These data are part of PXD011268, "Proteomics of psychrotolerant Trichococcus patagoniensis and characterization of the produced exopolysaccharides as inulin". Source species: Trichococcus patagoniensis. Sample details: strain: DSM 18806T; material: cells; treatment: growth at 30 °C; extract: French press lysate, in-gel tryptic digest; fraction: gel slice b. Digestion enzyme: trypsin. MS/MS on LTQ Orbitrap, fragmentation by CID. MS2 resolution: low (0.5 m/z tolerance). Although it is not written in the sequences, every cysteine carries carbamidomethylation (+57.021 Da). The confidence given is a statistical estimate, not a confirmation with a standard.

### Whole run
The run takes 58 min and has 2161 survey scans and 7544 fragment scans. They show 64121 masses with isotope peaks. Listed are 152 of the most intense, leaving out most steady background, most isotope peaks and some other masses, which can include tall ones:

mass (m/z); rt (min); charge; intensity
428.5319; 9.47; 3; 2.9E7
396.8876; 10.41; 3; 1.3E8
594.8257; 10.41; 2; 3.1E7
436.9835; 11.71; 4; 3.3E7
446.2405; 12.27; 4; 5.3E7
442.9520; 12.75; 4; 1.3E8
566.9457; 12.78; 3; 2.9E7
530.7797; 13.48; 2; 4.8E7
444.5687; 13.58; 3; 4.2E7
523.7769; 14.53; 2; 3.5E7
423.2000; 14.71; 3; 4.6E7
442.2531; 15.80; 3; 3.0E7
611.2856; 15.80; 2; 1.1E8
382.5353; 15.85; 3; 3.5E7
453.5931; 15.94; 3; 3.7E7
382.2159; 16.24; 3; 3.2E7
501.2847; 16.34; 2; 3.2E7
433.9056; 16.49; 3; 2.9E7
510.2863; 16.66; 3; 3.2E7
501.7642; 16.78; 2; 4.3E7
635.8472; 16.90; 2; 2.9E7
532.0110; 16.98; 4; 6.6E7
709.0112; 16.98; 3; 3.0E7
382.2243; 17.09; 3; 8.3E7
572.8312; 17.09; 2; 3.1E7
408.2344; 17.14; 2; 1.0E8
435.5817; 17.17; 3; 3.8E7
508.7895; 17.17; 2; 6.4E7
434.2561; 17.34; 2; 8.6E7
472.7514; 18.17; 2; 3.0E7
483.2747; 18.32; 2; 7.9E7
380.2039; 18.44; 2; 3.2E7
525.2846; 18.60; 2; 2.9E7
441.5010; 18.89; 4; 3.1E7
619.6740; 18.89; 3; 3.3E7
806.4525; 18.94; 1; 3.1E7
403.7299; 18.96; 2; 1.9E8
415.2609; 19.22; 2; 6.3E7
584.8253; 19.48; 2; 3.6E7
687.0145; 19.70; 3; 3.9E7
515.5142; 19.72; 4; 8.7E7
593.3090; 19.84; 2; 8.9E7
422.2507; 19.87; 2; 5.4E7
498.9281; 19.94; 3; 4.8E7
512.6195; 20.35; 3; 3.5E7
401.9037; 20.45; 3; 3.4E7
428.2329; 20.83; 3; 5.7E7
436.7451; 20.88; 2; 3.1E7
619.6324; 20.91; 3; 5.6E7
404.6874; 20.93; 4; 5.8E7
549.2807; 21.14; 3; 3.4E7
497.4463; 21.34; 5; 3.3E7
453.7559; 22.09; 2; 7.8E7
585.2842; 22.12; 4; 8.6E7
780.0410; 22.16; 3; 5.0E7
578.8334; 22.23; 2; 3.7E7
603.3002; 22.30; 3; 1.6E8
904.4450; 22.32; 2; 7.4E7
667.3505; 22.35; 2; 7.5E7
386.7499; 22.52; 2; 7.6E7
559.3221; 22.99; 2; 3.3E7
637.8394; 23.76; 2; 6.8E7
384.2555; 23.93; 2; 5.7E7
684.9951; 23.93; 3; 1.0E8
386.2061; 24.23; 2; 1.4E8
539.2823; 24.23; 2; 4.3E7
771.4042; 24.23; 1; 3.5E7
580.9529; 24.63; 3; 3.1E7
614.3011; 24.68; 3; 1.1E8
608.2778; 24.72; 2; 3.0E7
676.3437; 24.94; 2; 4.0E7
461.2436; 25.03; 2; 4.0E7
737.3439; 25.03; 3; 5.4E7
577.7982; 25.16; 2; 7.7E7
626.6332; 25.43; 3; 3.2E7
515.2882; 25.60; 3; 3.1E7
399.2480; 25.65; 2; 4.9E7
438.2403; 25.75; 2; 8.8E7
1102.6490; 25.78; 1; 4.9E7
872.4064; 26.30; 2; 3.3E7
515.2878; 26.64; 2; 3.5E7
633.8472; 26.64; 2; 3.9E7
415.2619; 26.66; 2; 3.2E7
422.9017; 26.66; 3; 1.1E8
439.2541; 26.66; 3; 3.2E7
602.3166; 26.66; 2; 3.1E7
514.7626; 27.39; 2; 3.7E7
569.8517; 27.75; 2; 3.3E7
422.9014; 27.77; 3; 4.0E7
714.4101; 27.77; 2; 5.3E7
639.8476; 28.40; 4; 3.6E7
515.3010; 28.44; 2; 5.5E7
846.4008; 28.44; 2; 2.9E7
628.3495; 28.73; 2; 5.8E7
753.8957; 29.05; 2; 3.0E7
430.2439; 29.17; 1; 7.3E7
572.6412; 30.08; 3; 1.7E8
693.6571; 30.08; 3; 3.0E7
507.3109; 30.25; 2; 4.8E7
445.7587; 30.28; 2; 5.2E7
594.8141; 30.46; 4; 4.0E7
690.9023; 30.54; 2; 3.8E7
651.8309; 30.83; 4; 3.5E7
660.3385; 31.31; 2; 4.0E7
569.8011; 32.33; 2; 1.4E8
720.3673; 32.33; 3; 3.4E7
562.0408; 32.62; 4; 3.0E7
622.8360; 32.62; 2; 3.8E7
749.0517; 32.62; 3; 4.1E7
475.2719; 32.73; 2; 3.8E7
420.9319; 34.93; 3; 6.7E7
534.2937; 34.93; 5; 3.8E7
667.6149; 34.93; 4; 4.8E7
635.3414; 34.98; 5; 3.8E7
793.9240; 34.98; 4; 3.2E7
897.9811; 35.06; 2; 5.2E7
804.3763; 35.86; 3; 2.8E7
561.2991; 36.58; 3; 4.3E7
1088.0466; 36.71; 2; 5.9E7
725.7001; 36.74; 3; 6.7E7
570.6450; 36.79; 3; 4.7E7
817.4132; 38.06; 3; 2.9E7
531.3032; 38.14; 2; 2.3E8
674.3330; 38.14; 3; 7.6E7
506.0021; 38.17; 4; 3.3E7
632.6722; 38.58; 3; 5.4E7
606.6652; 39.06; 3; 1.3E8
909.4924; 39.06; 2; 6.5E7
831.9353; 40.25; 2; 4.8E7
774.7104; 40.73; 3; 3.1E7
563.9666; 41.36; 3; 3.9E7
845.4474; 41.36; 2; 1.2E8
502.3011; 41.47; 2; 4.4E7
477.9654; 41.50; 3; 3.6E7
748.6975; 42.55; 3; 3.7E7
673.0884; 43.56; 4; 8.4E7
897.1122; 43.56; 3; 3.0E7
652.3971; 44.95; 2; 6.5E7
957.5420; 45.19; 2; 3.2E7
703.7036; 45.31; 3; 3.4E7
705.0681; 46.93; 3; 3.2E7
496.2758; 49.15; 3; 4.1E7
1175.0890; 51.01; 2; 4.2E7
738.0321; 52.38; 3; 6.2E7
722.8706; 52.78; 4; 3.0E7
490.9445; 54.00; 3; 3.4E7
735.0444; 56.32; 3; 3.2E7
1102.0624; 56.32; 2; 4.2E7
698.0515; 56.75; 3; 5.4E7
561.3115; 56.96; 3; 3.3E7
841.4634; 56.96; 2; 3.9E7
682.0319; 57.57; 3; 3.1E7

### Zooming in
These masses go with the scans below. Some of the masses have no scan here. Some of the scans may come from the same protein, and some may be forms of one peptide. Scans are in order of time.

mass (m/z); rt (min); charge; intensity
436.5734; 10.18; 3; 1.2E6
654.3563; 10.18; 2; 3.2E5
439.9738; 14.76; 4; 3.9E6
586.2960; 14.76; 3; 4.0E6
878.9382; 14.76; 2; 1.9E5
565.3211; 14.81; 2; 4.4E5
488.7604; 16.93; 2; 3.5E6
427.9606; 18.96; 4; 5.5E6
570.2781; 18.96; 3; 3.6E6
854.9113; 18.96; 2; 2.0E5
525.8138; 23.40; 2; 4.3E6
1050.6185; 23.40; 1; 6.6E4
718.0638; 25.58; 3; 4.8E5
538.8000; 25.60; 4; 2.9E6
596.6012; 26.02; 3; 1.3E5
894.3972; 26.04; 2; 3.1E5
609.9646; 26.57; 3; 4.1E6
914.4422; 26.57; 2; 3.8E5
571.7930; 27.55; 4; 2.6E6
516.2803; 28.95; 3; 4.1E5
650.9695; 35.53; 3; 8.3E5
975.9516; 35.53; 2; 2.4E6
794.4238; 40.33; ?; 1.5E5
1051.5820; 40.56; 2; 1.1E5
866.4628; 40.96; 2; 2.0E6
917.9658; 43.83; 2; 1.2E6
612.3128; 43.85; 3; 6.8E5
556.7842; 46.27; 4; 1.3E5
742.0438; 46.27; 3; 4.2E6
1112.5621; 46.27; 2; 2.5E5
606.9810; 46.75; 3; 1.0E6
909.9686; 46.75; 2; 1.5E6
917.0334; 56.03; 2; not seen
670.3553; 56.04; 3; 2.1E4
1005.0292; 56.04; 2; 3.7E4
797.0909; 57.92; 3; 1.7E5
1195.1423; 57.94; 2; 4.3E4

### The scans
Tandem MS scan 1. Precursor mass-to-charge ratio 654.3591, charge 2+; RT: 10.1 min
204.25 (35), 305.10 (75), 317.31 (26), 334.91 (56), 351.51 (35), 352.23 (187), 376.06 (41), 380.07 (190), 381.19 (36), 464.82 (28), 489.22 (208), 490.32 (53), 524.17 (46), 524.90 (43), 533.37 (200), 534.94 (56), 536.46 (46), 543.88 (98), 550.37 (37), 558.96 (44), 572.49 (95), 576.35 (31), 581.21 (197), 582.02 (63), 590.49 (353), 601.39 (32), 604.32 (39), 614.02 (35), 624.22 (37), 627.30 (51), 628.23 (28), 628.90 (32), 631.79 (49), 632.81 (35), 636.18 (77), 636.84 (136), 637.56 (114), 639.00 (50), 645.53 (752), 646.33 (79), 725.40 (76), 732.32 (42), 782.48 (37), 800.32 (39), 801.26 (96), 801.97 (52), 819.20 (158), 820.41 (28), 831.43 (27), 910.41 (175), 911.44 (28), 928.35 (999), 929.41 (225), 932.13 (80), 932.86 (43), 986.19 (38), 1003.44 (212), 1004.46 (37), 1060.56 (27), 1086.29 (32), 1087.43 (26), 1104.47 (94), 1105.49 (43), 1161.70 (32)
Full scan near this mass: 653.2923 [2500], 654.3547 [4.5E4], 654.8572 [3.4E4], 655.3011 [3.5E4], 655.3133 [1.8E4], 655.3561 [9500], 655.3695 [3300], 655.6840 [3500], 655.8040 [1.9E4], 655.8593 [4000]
Peptide: GANHPVKDLATGK
Estimated probability: 99%
Source protein: Carbamoyl phosphate synthase small chain (carA, A0A2T5IN89)
Peak assignments:
- y3, 305.10
- y4, 376.06
- y5, 489.22
- y6, 604.32
- y7, 732.32
- y8, 831.43
- y9, 928.35
- y9^2, 464.82
- y10^2, 533.37
- y11^2, 590.49
- b4, 380.07
- b8, 819.20
- b10, 1003.44
- b11, 1104.47
- y9-H2O, 910.41
- b8-H2O, 801.26
- b11-H2O^2, 543.88
- a4, 352.23
- b12^2 or y11-H2O^2, 581.21
- precursor-H2O^2, 645.53
- b4 13C, 381.19
- y5 13C, 490.32
- y9 13C, 929.41
- b10 13C, 1004.46
- b11 13C, 1105.49

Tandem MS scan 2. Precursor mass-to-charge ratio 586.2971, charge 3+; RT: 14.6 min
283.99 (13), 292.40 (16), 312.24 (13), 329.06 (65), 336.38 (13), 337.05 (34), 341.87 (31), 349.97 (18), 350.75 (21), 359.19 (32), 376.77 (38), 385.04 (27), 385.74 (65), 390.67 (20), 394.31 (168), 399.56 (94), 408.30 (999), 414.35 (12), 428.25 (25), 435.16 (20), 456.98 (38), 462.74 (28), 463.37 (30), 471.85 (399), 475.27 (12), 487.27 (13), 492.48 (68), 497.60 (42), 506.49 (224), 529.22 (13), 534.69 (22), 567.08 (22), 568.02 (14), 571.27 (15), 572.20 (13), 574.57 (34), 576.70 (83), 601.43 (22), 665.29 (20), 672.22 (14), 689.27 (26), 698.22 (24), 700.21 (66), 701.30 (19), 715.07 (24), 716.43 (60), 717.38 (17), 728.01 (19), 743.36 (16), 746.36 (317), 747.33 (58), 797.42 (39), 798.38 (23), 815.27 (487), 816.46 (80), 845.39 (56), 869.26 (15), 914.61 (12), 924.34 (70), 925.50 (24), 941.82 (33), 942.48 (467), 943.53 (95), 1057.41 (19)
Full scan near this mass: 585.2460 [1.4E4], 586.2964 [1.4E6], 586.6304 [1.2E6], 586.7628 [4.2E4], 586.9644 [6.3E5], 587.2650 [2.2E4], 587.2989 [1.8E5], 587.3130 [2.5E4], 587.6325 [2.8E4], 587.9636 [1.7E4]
Peptide: SRDKNVDPVGTCVGPR
Estimated probability: 99%
Source protein: Transcription termination/antitermination protein NusA (nusA, A0A2T5IK92)
Peak assignments:
- y3, 329.06
- y4, 428.25
- y6, 689.27
- y7, 746.36
- y8, 845.39
- y9, 942.48
- y9^2, 471.85
- b3, 359.19
- b5, 601.43
- b6, 700.21
- b7, 815.27
- b7^2, 408.30
- b9^2, 506.49
- b10^2, 534.69
- b12^2, 665.29
- b13^2, 715.07
- b11-NH3^2 or b11-H2O^2, 576.70
- b6 13C, 701.30
- y7 13C, 747.33
- b7 13C, 816.46
- y9 13C, 943.53

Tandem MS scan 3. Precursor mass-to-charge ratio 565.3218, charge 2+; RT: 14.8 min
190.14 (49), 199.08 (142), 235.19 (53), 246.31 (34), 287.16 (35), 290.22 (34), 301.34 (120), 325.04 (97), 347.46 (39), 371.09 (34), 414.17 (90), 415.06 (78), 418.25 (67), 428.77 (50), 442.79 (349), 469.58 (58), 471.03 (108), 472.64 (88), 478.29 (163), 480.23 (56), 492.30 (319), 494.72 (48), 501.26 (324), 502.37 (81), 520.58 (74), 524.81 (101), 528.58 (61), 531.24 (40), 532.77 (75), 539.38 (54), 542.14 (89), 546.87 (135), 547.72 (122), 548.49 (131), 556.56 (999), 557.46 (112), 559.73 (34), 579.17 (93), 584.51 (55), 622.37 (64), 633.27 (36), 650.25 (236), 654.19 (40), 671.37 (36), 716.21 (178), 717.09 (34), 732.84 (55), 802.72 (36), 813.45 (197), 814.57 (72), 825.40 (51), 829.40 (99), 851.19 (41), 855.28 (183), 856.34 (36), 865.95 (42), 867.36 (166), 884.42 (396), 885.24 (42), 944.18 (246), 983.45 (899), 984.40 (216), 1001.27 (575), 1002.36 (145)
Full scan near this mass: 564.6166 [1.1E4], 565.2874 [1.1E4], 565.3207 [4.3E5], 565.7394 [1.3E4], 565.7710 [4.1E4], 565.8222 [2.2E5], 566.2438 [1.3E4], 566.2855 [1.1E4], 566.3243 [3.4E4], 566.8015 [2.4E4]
Peptide: KGDIHVYAVK
Estimated probability: 99%
Source protein: Transcription termination/antitermination protein NusA (nusA, A0A2T5IK92)
Peak assignments:
- y4, 480.23
- y5, 579.17
- y5^2, 290.22
- y6, 716.21
- y7, 829.40
- y8^2, 472.64
- y9, 1001.27
- y9^2, 501.26
- b4, 414.17
- b6, 650.25
- b7, 813.45
- b8, 884.42
- b8^2, 442.79
- b9, 983.45
- b6-NH3, 633.27
- b8-NH3, 867.36
- a6, 622.37
- b9^2 or y9-H2O^2, 492.30
- precursor-H2O^2, 556.56
- y6 13C, 717.09
- b7 13C, 814.57
- b8 13C, 885.24
- b9 13C, 984.40
- y9 13C, 1002.36

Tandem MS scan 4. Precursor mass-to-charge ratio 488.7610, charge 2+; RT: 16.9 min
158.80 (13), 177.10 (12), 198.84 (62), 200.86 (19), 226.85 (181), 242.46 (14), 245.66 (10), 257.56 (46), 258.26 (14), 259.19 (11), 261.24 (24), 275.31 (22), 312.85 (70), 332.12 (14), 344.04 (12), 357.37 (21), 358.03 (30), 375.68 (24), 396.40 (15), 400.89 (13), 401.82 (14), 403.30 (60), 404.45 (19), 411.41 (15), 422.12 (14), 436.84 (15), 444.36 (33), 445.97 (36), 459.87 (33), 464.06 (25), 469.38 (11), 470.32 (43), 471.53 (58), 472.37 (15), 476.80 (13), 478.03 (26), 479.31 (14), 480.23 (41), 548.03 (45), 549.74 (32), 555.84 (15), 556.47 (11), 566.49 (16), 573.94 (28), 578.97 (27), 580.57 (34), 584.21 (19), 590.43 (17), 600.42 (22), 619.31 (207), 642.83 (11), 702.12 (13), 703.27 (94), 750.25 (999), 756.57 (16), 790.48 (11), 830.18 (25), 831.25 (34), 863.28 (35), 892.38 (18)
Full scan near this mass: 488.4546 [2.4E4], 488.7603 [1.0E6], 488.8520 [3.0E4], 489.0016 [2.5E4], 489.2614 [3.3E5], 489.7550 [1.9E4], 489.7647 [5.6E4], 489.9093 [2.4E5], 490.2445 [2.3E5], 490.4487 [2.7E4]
Peptide: LLMESGAQK
Estimated probability: 99%
Source protein: Transcription termination/antitermination protein NusA (nusA, A0A2T5IK92)
Peak assignments:
- y6, 619.31
- y7, 750.25
- y7^2, 375.68
- y8, 863.28
- b2, 226.85
- b3, 358.03
- b8, 830.18

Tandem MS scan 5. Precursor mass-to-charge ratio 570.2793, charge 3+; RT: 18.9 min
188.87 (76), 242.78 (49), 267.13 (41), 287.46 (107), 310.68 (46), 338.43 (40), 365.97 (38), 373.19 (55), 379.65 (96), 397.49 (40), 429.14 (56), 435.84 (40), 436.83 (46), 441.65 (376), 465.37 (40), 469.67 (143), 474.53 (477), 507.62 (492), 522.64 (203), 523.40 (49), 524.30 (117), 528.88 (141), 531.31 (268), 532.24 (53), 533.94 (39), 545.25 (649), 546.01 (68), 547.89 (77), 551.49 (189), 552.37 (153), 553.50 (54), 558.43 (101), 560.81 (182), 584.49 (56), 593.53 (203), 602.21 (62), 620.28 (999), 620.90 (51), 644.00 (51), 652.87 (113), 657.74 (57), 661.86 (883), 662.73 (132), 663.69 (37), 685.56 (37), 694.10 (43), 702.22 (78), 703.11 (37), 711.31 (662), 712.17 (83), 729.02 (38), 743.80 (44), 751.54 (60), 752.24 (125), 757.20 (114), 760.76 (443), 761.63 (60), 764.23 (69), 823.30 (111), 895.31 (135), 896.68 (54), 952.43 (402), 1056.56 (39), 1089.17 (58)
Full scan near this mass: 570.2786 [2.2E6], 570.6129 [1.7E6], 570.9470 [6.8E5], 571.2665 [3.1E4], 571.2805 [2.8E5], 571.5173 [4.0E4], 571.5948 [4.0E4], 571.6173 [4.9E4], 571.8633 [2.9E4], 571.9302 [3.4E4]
Peptide: GMVVHEVAEHPSNFR
Estimated probability: 99%
Source protein: Carbamoyl phosphate synthase small chain (carA, A0A2T5IN89)
Peak assignments:
- y5, 620.28
- y5^2, 310.68
- y6, 757.20
- y9, 1056.56
- y9^2, 528.88
- y11^2, 661.86
- y11^3, 441.65
- y12^2, 711.31
- y12^3, 474.53
- y13^2, 760.76
- y13^3, 507.62
- y14^3, 551.49
- b2, 188.87
- b5, 524.30
- b7, 752.24
- b8, 823.30
- b9, 952.43
- b10^2, 545.25
- y5-H2O, 602.21
- y10^2 or b11^2, 593.53

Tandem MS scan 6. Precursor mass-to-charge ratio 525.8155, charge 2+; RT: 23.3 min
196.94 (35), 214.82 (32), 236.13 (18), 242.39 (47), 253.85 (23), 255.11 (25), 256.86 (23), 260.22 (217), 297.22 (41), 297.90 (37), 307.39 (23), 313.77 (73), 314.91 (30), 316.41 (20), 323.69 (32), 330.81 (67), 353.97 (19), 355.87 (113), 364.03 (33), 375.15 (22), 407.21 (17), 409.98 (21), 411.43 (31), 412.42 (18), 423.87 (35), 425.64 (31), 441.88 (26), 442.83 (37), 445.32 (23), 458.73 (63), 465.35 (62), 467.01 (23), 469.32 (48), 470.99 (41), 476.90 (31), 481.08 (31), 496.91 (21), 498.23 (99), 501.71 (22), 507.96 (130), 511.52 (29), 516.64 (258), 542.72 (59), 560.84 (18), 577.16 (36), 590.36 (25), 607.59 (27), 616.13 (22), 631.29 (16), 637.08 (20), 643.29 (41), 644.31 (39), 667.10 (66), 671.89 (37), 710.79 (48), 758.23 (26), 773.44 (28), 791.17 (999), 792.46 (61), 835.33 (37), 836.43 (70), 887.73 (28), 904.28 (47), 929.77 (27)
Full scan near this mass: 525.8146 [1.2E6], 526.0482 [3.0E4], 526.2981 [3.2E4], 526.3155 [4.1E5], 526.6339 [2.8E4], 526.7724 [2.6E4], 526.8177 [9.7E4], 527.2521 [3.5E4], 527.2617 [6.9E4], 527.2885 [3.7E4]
Peptide: LTGYKIDIK
Estimated probability: 98%
Source protein: Transcription termination/antitermination protein NusA (nusA, A0A2T5IK92)
Peak assignments:
- y2, 260.22
- y3, 375.15
- y7, 836.43
- b7, 791.17
- b8, 904.28
- b2-H2O, 196.94
- precursor-H2O^2, 516.64

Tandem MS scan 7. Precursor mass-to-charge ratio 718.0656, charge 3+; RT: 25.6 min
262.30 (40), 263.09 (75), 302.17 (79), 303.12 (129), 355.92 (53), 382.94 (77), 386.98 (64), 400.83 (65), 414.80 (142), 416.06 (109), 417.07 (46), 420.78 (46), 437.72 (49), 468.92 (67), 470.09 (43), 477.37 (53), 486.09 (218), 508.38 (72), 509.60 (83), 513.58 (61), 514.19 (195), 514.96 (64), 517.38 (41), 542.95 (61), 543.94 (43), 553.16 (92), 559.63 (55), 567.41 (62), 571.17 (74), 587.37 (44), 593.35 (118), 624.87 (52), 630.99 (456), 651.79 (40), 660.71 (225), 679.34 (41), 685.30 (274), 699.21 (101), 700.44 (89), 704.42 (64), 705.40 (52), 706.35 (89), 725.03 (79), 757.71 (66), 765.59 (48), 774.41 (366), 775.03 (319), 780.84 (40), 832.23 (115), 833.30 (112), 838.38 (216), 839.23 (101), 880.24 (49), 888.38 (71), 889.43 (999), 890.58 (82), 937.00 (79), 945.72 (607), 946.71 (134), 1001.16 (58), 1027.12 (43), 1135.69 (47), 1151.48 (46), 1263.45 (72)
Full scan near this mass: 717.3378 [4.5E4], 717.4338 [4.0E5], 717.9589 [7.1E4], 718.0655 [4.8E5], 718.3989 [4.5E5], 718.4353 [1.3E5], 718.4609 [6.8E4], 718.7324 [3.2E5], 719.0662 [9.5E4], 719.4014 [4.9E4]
Peptide: VYITKVENTSKGPQVFVSR
Estimated probability: 99%
Source protein: Transcription termination/antitermination protein NusA (nusA, A0A2T5IK92)
Peak assignments:
- y7, 832.23
- y8, 889.43
- y9^2, 509.60
- y10^2, 553.16
- y13^2, 725.03
- y14^2, 774.41
- y15^2, 838.38
- y18^2, 1027.12
- y18^3, 685.30
- b2, 263.09
- b5^2, 303.12
- b6, 704.42
- b11, 1263.45
- b17^3 or y17^3, 630.99
- b12^2 or y12^2, 660.71
- y17^2 or b17^2, 945.72
- y8 13C, 890.58

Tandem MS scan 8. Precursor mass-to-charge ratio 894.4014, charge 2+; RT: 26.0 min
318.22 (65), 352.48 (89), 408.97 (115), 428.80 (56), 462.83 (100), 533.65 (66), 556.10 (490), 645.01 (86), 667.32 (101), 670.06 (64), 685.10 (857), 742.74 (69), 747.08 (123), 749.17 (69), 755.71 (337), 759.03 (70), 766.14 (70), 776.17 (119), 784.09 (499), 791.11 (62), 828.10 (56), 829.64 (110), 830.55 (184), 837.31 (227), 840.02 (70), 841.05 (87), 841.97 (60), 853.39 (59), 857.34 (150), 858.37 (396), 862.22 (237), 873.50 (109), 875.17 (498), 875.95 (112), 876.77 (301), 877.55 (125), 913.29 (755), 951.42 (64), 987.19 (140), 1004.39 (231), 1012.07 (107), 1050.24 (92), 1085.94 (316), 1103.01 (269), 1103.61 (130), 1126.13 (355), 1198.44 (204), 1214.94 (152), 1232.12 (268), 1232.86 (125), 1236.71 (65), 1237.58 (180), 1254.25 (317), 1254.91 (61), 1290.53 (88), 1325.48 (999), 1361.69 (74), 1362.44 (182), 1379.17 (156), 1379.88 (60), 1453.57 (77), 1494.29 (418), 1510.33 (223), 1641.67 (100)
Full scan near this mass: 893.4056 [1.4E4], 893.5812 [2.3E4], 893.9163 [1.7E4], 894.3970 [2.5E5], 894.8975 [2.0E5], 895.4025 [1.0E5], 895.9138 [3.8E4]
Peptide: NYGQAQNVEVEFDM[Oxidation]K
Estimated probability: 99%
Source protein: Transcription termination/antitermination protein NusA (nusA, A0A2T5IK92)
Peak assignments:
- y3, 408.97
- y4, 556.10
- y5, 685.10
- y6, 784.09
- y7, 913.29
- y8, 1012.07
- y9, 1126.13
- y10, 1254.25
- y11, 1325.48
- y12, 1453.57
- y13, 1510.33
- y13^2, 755.71
- y14^2, 837.31
- b4, 462.83
- b7, 776.17
- b8, 875.17
- b9, 1004.39
- b11, 1232.12
- b12, 1379.17
- b13, 1494.29
- b14, 1641.67
- y6-H2O, 766.14
- y14-H2O^2, 828.10
- b6-NH3, 645.01
- b7-NH3, 759.03
- b8-H2O, 857.34
- b9-NH3, 987.19
- b12-NH3, 1362.44

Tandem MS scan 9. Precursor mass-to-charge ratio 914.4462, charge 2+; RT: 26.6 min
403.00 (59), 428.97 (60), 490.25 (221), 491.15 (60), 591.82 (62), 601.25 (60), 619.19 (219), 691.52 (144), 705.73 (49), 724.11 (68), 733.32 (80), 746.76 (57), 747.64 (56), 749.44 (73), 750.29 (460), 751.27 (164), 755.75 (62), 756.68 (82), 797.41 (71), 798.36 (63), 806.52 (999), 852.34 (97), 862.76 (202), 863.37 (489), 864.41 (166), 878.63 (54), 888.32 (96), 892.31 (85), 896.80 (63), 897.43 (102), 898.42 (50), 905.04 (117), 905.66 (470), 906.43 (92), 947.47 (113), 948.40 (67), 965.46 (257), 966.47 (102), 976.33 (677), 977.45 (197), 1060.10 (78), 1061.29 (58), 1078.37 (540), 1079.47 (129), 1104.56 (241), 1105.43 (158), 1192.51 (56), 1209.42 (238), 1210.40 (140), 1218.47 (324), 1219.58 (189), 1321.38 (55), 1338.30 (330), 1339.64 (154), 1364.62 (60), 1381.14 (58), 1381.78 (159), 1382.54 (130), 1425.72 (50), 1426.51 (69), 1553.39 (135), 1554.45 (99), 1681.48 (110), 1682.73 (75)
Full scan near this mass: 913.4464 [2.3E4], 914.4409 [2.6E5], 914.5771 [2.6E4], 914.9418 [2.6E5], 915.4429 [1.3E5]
Compared with scan 4, the neutral mass is about 851.37 Da heavier. Recurring here: that scan's y6, y7 and y8. Moved by the same mass: that scan's b2 to 1078.37 (b9 here), b3 to 1209.42 (b10 here), b8 to 1681.48 (b15 here).
Peptide: SETEYNKLLMESGAQK
Estimated probability: 99%
Source protein: Transcription termination/antitermination protein NusA (nusA, A0A2T5IK92)
Peak assignments:
- y4, 403.00
- y5, 490.25
- y6, 619.19
- y7, 750.29
- y8, 863.37
- y9, 976.33
- y10, 1104.56
- y11, 1218.47
- y12, 1381.78
- y12^2, 691.52
- y13^2, 755.75
- y14^2, 806.52
- b6, 724.11
- b7, 852.34
- b8, 965.46
- b9, 1078.37
- b10, 1209.42
- b11, 1338.30
- b12, 1425.72
- b14, 1553.39
- b15, 1681.48
- y12-NH3, 1364.62
- y13-H2O^2, 746.76
- y14-H2O^2, 797.41
- b4-H2O, 428.97
- b8-H2O, 947.47
- b10-NH3, 1192.51
- b11-NH3, 1321.38
- precursor-H2O^2, 905.66
- y5 13C, 491.15
- y7 13C, 751.27
- y8 13C, 864.41
- b8 13C, 966.47
- y9 13C, 977.45
- b9 13C, 1079.47
- y10 13C, 1105.43
- b10 13C, 1210.40
- y11 13C, 1219.58
- b14 13C, 1554.45

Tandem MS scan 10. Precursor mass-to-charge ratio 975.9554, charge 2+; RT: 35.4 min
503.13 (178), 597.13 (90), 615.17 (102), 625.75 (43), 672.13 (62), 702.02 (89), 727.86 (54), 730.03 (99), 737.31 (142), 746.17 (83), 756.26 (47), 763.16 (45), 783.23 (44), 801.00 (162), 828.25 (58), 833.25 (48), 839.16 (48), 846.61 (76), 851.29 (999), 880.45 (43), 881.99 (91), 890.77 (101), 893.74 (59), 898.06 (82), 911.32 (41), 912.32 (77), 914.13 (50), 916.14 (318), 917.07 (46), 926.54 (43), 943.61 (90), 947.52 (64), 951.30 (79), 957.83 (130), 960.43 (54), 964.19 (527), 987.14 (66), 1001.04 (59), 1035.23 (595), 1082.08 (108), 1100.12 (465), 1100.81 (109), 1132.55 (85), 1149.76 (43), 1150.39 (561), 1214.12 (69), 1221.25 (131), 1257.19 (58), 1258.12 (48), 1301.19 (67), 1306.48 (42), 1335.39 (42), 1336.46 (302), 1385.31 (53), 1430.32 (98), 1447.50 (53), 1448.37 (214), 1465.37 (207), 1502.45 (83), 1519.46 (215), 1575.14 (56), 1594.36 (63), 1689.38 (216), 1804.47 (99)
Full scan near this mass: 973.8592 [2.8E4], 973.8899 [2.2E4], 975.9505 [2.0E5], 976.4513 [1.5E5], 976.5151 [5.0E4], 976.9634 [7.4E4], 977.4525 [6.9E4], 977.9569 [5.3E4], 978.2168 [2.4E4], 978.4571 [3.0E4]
Peptide: VAADEEDADAINSFAGLDK
Estimated probability: 99%
Source protein: Transcription termination/antitermination protein NusA (nusA, A0A2T5IK92)
Peak assignments:
- y5, 503.13
- y7, 737.31
- y8, 851.29
- y9, 964.19
- y10, 1035.23
- y11, 1150.39
- y12, 1221.25
- y13, 1336.46
- y14, 1465.37
- y15, 1594.36
- y17^2, 890.77
- b6, 615.17
- b7, 730.03
- b8, 801.00
- b9, 916.14
- b10, 987.14
- b11, 1100.12
- b12, 1214.12
- b13, 1301.19
- b14, 1448.37
- b15, 1519.46
- b17, 1689.38
- b18, 1804.47
- y8-H2O, 833.25
- y14-H2O, 1447.50
- b6-H2O, 597.13
- b8-H2O, 783.23
- b9-H2O, 898.06
- b11-H2O, 1082.08
- b14-H2O, 1430.32
- b15-NH3, 1502.45
- a7, 702.02
- b9 13C, 917.07

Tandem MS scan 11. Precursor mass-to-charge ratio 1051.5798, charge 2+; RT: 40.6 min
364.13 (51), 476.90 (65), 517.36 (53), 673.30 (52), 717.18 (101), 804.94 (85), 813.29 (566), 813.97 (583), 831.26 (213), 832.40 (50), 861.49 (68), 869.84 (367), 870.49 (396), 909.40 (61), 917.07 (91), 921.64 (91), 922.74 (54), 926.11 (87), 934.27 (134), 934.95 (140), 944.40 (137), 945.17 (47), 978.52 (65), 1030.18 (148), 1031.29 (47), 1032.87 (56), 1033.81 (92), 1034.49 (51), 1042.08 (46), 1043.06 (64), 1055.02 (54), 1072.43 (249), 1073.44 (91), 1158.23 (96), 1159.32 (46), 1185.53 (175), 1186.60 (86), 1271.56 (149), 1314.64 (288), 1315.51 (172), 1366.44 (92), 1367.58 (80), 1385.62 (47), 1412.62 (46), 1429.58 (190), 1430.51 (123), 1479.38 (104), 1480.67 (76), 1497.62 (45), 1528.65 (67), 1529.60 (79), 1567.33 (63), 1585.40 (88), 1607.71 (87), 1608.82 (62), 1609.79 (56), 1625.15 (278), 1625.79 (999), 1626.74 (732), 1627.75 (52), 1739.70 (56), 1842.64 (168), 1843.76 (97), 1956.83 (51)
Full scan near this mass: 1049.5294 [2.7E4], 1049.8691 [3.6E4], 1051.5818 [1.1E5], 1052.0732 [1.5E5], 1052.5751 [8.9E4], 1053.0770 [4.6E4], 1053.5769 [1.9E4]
Peptide: AYELPVDEIQLNSIKEIK
Estimated probability: 99%
Source protein: Carbamoyl phosphate synthase small chain (carA, A0A2T5IN89)
Peak assignments:
- y4, 517.36
- y6, 717.18
- y7, 831.26
- y8, 944.40
- y9, 1072.43
- y10, 1185.53
- y11, 1314.64
- y12, 1429.58
- y13, 1528.65
- y14, 1625.79
- y14^2, 813.29
- y15^2, 870.49
- y16^2, 934.95
- b3, 364.13
- b4, 476.90
- b6, 673.30
- b8, 917.07
- b9, 1030.18
- b10, 1158.23
- b11, 1271.56
- b12, 1385.62
- b14, 1585.40
- b16, 1842.64
- b17^2, 978.52
- y12-NH3, 1412.62
- y14-H2O, 1607.71
- y7 13C, 832.40
- b9 13C, 1031.29
- y9 13C, 1073.44
- b10 13C, 1159.32
- y10 13C, 1186.60
- y11 13C, 1315.51
- y12 13C, 1430.51
- y13 13C, 1529.60
- y14 13C, 1626.74
- b16 13C, 1843.76

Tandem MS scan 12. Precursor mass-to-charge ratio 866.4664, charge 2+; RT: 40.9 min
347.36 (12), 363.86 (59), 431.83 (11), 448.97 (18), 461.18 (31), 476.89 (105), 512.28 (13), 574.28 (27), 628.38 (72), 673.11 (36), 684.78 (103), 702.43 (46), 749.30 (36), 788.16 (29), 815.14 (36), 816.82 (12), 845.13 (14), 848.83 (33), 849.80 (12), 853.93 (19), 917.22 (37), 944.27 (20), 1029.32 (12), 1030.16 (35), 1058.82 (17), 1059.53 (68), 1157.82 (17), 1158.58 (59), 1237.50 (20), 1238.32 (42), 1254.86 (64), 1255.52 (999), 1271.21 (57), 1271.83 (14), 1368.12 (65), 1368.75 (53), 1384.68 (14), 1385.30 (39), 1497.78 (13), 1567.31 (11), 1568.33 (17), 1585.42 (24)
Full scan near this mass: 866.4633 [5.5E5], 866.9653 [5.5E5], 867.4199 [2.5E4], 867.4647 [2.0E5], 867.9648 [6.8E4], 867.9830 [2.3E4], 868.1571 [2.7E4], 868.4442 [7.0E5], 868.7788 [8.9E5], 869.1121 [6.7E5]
Against scan 11, this peptide measures about 370.23 Da lighter. Recurring here: that scan's b3, b4, b6, b8, b9, b12 and b14. Shifted by that mass: that scan's b10 to 788.16 (b7 here), y7 to 461.18 (y4 here), y9 to 702.43 (y6 here), y10 to 815.14 (y7 here), y11 to 944.27 (y8 here).
Peptide: AYELPVDEIQLNSIK
Estimated probability: 99%
Source protein: Carbamoyl phosphate synthase small chain (carA, A0A2T5IN89)
Peak assignments:
- y4, 461.18
- y6, 702.43
- y7, 815.14
- y8, 944.27
- y9, 1059.53
- y11, 1255.52
- y11^2, 628.38
- y12, 1368.75
- y12^2, 684.78
- y13^2, 749.30
- b3, 363.86
- b4, 476.89
- b6, 673.11
- b7, 788.16
- b8, 917.22
- b9, 1030.16
- b12, 1385.30
- b14, 1585.42
- y11-H2O, 1237.50
- y11-NH3, 1238.32

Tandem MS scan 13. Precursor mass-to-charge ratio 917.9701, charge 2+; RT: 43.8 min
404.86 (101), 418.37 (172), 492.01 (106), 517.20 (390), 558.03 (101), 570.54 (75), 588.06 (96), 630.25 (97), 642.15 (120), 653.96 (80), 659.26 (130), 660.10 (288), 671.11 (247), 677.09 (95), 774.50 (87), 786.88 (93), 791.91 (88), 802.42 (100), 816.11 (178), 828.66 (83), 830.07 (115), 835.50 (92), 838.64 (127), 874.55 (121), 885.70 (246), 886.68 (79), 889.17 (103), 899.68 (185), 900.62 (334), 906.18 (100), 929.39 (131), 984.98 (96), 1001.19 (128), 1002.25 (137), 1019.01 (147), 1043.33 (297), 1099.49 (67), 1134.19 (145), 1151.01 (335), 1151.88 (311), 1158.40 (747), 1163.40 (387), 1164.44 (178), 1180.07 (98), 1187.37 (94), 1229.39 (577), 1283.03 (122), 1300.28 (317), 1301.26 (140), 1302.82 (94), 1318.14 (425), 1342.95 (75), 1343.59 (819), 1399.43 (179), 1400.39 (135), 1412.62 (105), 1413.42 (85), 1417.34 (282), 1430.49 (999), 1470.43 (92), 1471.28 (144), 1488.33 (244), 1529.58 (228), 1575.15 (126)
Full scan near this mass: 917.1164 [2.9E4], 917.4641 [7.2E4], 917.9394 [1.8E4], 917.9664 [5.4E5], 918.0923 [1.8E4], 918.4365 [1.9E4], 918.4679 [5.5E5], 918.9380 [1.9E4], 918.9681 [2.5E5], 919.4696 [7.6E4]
Peptide: GTM[Oxidation]VSNADNLDAIVASLK
Estimated probability: 99%
Source protein: Carbamoyl phosphate synthase small chain (carA, A0A2T5IN89)
Peak assignments:
- y5, 517.20
- y6, 630.25
- y8, 816.11
- y9, 929.39
- y10, 1043.33
- y11, 1158.40
- y12, 1229.39
- y13, 1343.59
- y14, 1430.49
- y15, 1529.58
- y16^2, 838.64
- b4, 404.86
- b5, 492.01
- b7, 677.09
- b8, 791.91
- b9, 906.18
- b10, 1019.01
- b11, 1134.19
- b13, 1318.14
- b14, 1417.34
- b15, 1488.33
- y11-H2O^2, 570.54
- b6-H2O, 588.06
- b7-NH3, 660.10
- b10-H2O, 1001.19
- b10-NH3, 1002.25
- b12-H2O, 1187.37
- b13-H2O, 1300.28
- b14-H2O, 1399.43
- b15-H2O, 1470.43
- b15-NH3, 1471.28
- b9-NH3 or y17^2, 889.17
- b13-H2O 13C, 1301.26

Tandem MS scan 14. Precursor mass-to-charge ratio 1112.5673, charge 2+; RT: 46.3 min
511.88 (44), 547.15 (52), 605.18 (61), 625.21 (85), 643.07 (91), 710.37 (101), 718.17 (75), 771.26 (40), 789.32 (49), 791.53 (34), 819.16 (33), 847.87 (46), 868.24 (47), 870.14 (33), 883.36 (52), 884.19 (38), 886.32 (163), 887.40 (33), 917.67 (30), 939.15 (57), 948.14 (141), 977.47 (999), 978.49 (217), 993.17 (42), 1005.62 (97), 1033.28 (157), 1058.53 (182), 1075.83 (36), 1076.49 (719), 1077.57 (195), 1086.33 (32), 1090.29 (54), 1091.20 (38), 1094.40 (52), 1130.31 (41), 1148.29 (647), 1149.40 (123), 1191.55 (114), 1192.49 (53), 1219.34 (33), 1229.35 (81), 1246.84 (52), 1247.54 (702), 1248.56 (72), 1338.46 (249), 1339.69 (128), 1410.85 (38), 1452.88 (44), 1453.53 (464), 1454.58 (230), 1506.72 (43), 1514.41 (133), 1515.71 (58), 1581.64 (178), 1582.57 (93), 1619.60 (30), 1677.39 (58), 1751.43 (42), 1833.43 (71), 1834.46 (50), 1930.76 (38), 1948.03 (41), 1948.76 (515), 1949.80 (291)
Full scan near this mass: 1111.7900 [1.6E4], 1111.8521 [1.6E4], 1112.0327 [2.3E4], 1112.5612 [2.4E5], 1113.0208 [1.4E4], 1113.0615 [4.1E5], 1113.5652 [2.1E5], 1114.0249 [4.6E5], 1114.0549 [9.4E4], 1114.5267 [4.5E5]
Peptide: TLDEALKDFDVPGIYGVDTR
Estimated probability: 99%
Source protein: Carbamoyl phosphate synthase small chain (carA, A0A2T5IN89)
Peak assignments:
- y5, 547.15
- y6, 710.37
- y9, 977.47
- y10, 1076.49
- y11, 1191.55
- y12, 1338.46
- y13, 1453.53
- y14, 1581.64
- y14^2, 791.53
- y15^2, 847.87
- y16^2, 883.36
- y17^2, 948.14
- y18^2, 1005.62
- b6, 643.07
- b7, 771.26
- b8, 886.32
- b9, 1033.28
- b10, 1148.29
- b11, 1247.54
- b14, 1514.41
- b18, 1948.76
- y10-H2O, 1058.53
- b6-H2O, 625.21
- b8-H2O, 868.24
- b10-H2O, 1130.31
- b11-H2O, 1229.35
- b18-H2O, 1930.76
- b8 13C, 887.40
- y9 13C, 978.49
- y10 13C, 1077.57
- b10 13C, 1149.40
- y11 13C, 1192.49
- b11 13C, 1248.56
- y13 13C, 1454.58
- y14 13C, 1582.57
- b18 13C, 1949.80

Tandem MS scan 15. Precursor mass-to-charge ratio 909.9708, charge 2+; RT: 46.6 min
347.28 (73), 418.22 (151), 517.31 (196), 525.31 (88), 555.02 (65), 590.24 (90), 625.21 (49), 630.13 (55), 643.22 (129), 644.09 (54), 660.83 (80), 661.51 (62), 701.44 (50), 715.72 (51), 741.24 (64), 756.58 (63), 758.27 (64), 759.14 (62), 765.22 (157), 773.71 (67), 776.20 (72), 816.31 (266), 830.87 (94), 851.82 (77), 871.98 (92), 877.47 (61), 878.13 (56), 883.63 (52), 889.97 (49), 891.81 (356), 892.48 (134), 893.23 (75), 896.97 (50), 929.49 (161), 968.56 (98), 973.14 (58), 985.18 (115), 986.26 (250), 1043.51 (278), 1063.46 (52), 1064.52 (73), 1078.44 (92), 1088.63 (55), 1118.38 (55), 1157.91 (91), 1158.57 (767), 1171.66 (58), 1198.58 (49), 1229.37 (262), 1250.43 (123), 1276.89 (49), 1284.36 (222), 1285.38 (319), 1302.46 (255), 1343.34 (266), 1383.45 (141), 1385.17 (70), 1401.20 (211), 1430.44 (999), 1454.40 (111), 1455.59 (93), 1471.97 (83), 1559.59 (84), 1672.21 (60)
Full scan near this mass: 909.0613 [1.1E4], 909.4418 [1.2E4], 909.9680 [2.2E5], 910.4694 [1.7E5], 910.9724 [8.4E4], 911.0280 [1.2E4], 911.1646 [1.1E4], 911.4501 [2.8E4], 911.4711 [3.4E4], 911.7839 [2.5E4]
Against scan 13, this peptide measures about 16.00 Da lighter. Shared peaks include scan 13's y6, y8, y9, y10, y11, y12, y13 and y14. Moved by the same mass, divided by the ion's charge: that scan's b8 to 776.20, b11 to 1118.38, b13 to 1302.46, y16^2 to 830.87.
Peptide: GTMVSNADNLDAIVASLK
Estimated probability: 99%
Source protein: Carbamoyl phosphate synthase small chain (carA, A0A2T5IN89)
Peak assignments:
- y3, 347.28
- y4, 418.22
- y5, 517.31
- y6, 630.13
- y7, 701.44
- y8, 816.31
- y9, 929.49
- y10, 1043.51
- y11, 1158.57
- y12, 1229.37
- y13, 1343.34
- y14, 1430.44
- y14^2, 715.72
- y15^2, 765.22
- y16^2, 830.87
- b6, 590.24
- b8, 776.20
- b11, 1118.38
- b13, 1302.46
- b16, 1559.59
- b7-H2O, 643.22
- b8-H2O, 758.27
- b10-H2O, 985.18
- b10-NH3, 986.26
- b13-H2O, 1284.36
- b13-NH3, 1285.38
- b14-H2O, 1383.45
- b15-H2O, 1454.40

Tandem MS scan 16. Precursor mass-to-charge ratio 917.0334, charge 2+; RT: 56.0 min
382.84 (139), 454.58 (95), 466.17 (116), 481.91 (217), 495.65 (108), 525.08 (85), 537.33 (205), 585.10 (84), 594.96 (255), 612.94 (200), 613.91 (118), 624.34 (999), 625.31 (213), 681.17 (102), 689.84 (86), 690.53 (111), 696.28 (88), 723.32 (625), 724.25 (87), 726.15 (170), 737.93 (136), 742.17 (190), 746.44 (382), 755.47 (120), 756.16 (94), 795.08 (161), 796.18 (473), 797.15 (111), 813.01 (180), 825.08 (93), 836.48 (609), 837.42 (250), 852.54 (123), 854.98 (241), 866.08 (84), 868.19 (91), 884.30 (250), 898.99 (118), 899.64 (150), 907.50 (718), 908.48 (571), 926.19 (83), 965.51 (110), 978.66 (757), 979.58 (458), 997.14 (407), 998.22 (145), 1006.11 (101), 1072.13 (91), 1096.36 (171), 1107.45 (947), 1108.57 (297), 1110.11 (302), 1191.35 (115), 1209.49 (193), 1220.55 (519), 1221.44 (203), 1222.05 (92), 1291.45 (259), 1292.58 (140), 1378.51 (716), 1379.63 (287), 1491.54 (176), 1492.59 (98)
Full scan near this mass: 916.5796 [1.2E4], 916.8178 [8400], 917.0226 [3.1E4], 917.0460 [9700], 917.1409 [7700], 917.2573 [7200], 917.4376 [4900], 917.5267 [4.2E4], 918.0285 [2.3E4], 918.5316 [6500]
Peptide: EIVISALEAALVSAYKR
Estimated probability: 99%
Source protein: Transcription termination/antitermination protein NusA (nusA, A0A2T5IK92)
Peak assignments:
- y3, 466.17
- y4, 537.33
- y5, 624.34
- y6, 723.32
- y7, 836.48
- y8, 907.50
- y9, 978.66
- y10, 1107.45
- y11, 1220.55
- y12, 1291.45
- y13, 1378.51
- y13^2, 689.84
- y14, 1491.54
- y14^2, 746.44
- y15^2, 796.18
- y16^2, 852.54
- b7, 726.15
- b12, 1209.49
- y5 13C, 625.31
- y6 13C, 724.25
- y9 13C, 979.58
- y10 13C, 1108.57
- y11 13C, 1221.44
- y12 13C, 1292.58
- y13 13C, 1379.63
- y14 13C, 1492.59

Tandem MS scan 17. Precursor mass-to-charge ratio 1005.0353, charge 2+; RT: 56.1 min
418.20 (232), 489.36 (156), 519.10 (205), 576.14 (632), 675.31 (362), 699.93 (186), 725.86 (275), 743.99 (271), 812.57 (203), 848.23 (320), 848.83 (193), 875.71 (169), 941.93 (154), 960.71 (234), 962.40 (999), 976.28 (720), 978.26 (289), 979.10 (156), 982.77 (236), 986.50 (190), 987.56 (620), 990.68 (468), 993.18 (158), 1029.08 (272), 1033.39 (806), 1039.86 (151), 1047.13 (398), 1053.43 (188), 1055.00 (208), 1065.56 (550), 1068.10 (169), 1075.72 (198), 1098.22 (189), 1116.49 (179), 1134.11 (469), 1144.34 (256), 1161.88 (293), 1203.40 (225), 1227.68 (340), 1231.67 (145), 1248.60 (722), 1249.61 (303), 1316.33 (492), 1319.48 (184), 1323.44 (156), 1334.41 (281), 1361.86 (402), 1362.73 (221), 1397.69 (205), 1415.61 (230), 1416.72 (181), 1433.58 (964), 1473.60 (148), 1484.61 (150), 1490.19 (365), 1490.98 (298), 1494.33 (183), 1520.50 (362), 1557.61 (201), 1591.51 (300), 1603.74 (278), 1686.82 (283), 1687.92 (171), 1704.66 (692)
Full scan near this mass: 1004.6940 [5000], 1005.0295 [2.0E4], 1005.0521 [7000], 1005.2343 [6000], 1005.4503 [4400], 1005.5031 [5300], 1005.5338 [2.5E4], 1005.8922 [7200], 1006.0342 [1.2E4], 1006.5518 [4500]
Peptide: NGSFLELSQASSIVSALTGK
Estimated probability: 99%
Source protein: HD domain-containing protein (C8U37_11728, A0A2T5IF15)
Peak assignments:
- y4, 418.20
- y5, 489.36
- y6, 576.14
- y7, 675.31
- y10, 962.40
- y11, 1033.39
- y13, 1248.60
- y14, 1361.86
- y16, 1603.74
- b5, 519.10
- b8, 848.23
- b9, 976.28
- b10, 1047.13
- b11, 1134.11
- b13, 1334.41
- b14, 1433.58
- b15, 1520.50
- b16, 1591.51
- b17, 1704.66
- y15-NH3, 1473.60
- b7-NH3, 743.99
- b11-H2O, 1116.49
- b12-H2O, 1203.40
- b14-H2O, 1415.61
- b17-H2O, 1686.82
- y13 13C, 1249.61
- y14 13C, 1362.73
- b14-H2O 13C, 1416.72
- b17-H2O 13C, 1687.92

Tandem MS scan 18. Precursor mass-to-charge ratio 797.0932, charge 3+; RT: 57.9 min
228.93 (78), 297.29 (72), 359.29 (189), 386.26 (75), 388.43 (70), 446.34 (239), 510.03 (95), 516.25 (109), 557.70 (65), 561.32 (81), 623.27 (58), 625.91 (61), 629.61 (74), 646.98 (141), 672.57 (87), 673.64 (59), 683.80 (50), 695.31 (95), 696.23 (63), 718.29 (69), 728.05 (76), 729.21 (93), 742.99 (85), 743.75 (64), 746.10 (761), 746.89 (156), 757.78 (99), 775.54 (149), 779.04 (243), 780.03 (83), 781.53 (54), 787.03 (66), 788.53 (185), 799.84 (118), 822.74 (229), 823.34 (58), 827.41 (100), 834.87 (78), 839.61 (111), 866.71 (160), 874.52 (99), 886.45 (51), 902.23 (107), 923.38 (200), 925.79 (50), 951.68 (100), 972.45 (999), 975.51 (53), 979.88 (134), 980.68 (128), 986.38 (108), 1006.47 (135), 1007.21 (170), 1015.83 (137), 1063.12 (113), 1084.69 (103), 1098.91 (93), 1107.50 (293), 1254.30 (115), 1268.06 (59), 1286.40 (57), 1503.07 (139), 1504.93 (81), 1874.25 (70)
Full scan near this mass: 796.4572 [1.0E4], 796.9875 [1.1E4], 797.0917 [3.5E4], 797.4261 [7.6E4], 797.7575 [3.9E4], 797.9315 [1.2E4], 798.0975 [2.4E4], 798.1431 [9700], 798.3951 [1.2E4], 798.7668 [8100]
Peptide: LFEQEVPEIFDGVVEIVSIAR
Estimated probability: 90%
Source protein: Transcription termination/antitermination protein NusA (nusA, A0A2T5IK92)
Peak assignments:
- y3, 359.29
- y4, 446.34
- y8, 886.45
- y15^2, 822.74
- b6, 746.10
- b15^2, 866.71
- b16^2, 923.38
- b18^2, 1015.83
- b6-NH3, 729.21
- b18-H2O^2, 1007.21
- a6, 718.29
- b8 or b17^2, 972.45

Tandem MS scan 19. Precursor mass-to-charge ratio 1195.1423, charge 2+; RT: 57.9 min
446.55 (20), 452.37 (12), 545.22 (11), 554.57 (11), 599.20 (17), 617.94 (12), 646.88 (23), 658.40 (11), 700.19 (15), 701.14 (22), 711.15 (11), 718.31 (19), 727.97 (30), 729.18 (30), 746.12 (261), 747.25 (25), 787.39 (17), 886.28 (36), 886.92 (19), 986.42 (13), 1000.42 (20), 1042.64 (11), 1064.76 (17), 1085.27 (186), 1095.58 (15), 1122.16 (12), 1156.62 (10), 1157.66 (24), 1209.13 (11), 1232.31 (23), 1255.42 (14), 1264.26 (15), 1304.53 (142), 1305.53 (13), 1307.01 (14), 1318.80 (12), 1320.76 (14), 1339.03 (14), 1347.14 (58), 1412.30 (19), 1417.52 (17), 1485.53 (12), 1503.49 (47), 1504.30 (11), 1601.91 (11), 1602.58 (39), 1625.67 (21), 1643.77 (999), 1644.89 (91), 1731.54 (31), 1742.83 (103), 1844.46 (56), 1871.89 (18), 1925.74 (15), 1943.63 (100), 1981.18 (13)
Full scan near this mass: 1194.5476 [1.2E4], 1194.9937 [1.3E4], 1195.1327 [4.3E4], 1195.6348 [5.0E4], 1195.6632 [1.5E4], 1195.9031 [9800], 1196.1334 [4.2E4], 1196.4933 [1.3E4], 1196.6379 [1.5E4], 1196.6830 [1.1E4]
Peptide: LFEQEVPEIFDGVVEIVSIAR
Estimated probability: 99%
Source protein: Transcription termination/antitermination protein NusA (nusA, A0A2T5IK92)
Peak assignments:
- y8, 886.28
- y11, 1157.66
- y12, 1304.53
- y15, 1643.77
- y16, 1742.83
- b5, 646.88
- b6, 746.12
- b9, 1085.27
- b10, 1232.31
- b13, 1503.49
- b14, 1602.58
- b15, 1731.54
- b16, 1844.46
- b17, 1943.63
- y15-H2O, 1625.67
- b6-H2O, 727.97
- b6 13C, 747.25
- y12 13C, 1305.53
- b13 13C, 1504.30
- y15 13C, 1644.89

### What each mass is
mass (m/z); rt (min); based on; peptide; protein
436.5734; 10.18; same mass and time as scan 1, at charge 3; GANHPVKDLATGK; carA
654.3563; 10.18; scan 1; GANHPVKDLATGK; carA
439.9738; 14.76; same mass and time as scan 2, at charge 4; SRDKNVDPVGTCVGPR; nusA
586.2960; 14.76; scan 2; SRDKNVDPVGTCVGPR; nusA
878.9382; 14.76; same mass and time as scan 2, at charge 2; SRDKNVDPVGTCVGPR; nusA
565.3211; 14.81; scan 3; KGDIHVYAVK; nusA
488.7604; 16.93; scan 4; LLMESGAQK; nusA
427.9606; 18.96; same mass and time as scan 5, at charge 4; GMVVHEVAEHPSNFR; carA
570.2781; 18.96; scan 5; GMVVHEVAEHPSNFR; carA
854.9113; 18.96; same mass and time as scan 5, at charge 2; GMVVHEVAEHPSNFR; carA
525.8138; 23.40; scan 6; LTGYKIDIK; nusA
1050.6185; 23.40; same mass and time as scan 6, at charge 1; LTGYKIDIK; nusA
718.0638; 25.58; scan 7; VYITKVENTSKGPQVFVSR; nusA
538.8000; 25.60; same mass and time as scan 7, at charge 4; VYITKVENTSKGPQVFVSR; nusA
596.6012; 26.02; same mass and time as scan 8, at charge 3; NYGQAQNVEVEFDM[Oxidation]K; nusA
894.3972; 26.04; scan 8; NYGQAQNVEVEFDM[Oxidation]K; nusA
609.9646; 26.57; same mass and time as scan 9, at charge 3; SETEYNKLLMESGAQK; nusA
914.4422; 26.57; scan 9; SETEYNKLLMESGAQK; nusA
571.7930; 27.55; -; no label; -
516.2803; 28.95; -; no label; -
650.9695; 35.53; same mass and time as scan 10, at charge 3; VAADEEDADAINSFAGLDK; nusA
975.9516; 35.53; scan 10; VAADEEDADAINSFAGLDK; nusA
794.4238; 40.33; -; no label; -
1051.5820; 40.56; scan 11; AYELPVDEIQLNSIKEIK; carA
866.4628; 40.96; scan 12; AYELPVDEIQLNSIK; carA
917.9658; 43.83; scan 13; GTM[Oxidation]VSNADNLDAIVASLK; carA
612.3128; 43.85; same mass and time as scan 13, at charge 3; GTM[Oxidation]VSNADNLDAIVASLK; carA
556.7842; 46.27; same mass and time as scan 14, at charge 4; TLDEALKDFDVPGIYGVDTR; carA
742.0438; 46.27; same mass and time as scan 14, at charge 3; TLDEALKDFDVPGIYGVDTR; carA
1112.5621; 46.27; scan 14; TLDEALKDFDVPGIYGVDTR; carA
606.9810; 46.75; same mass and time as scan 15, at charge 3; GTMVSNADNLDAIVASLK; carA
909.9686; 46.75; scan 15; GTMVSNADNLDAIVASLK; carA
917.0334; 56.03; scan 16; EIVISALEAALVSAYKR; nusA
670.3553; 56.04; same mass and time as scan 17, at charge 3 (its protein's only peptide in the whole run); NGSFLELSQASSIVSALTGK; HD domain-containing protein (A0A2T5IF15) (rests on one peptide)
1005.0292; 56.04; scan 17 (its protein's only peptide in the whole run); NGSFLELSQASSIVSALTGK; HD domain-containing protein (A0A2T5IF15) (rests on one peptide)
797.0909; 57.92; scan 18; LFEQEVPEIFDGVVEIVSIAR; nusA
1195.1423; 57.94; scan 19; LFEQEVPEIFDGVVEIVSIAR; nusA

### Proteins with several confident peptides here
- Scans 1, 5, 11, 12, 13, 14 and 15: 6 peptides of Carbamoyl phosphate synthase small chain (carA, A0A2T5IN89). These scans cover residues 79-93, 97-116, 130-165 and 273-285 of its 366 residues.
- Scans 2, 3, 4, 6, 7, 8, 9, 10, 16, 18 and 19: 10 peptides of Transcription termination/antitermination protein NusA (nusA, A0A2T5IK92). These scans cover residues 21-62, 180-198, 207-227, 239-254 and 330-373 of its 433 residues.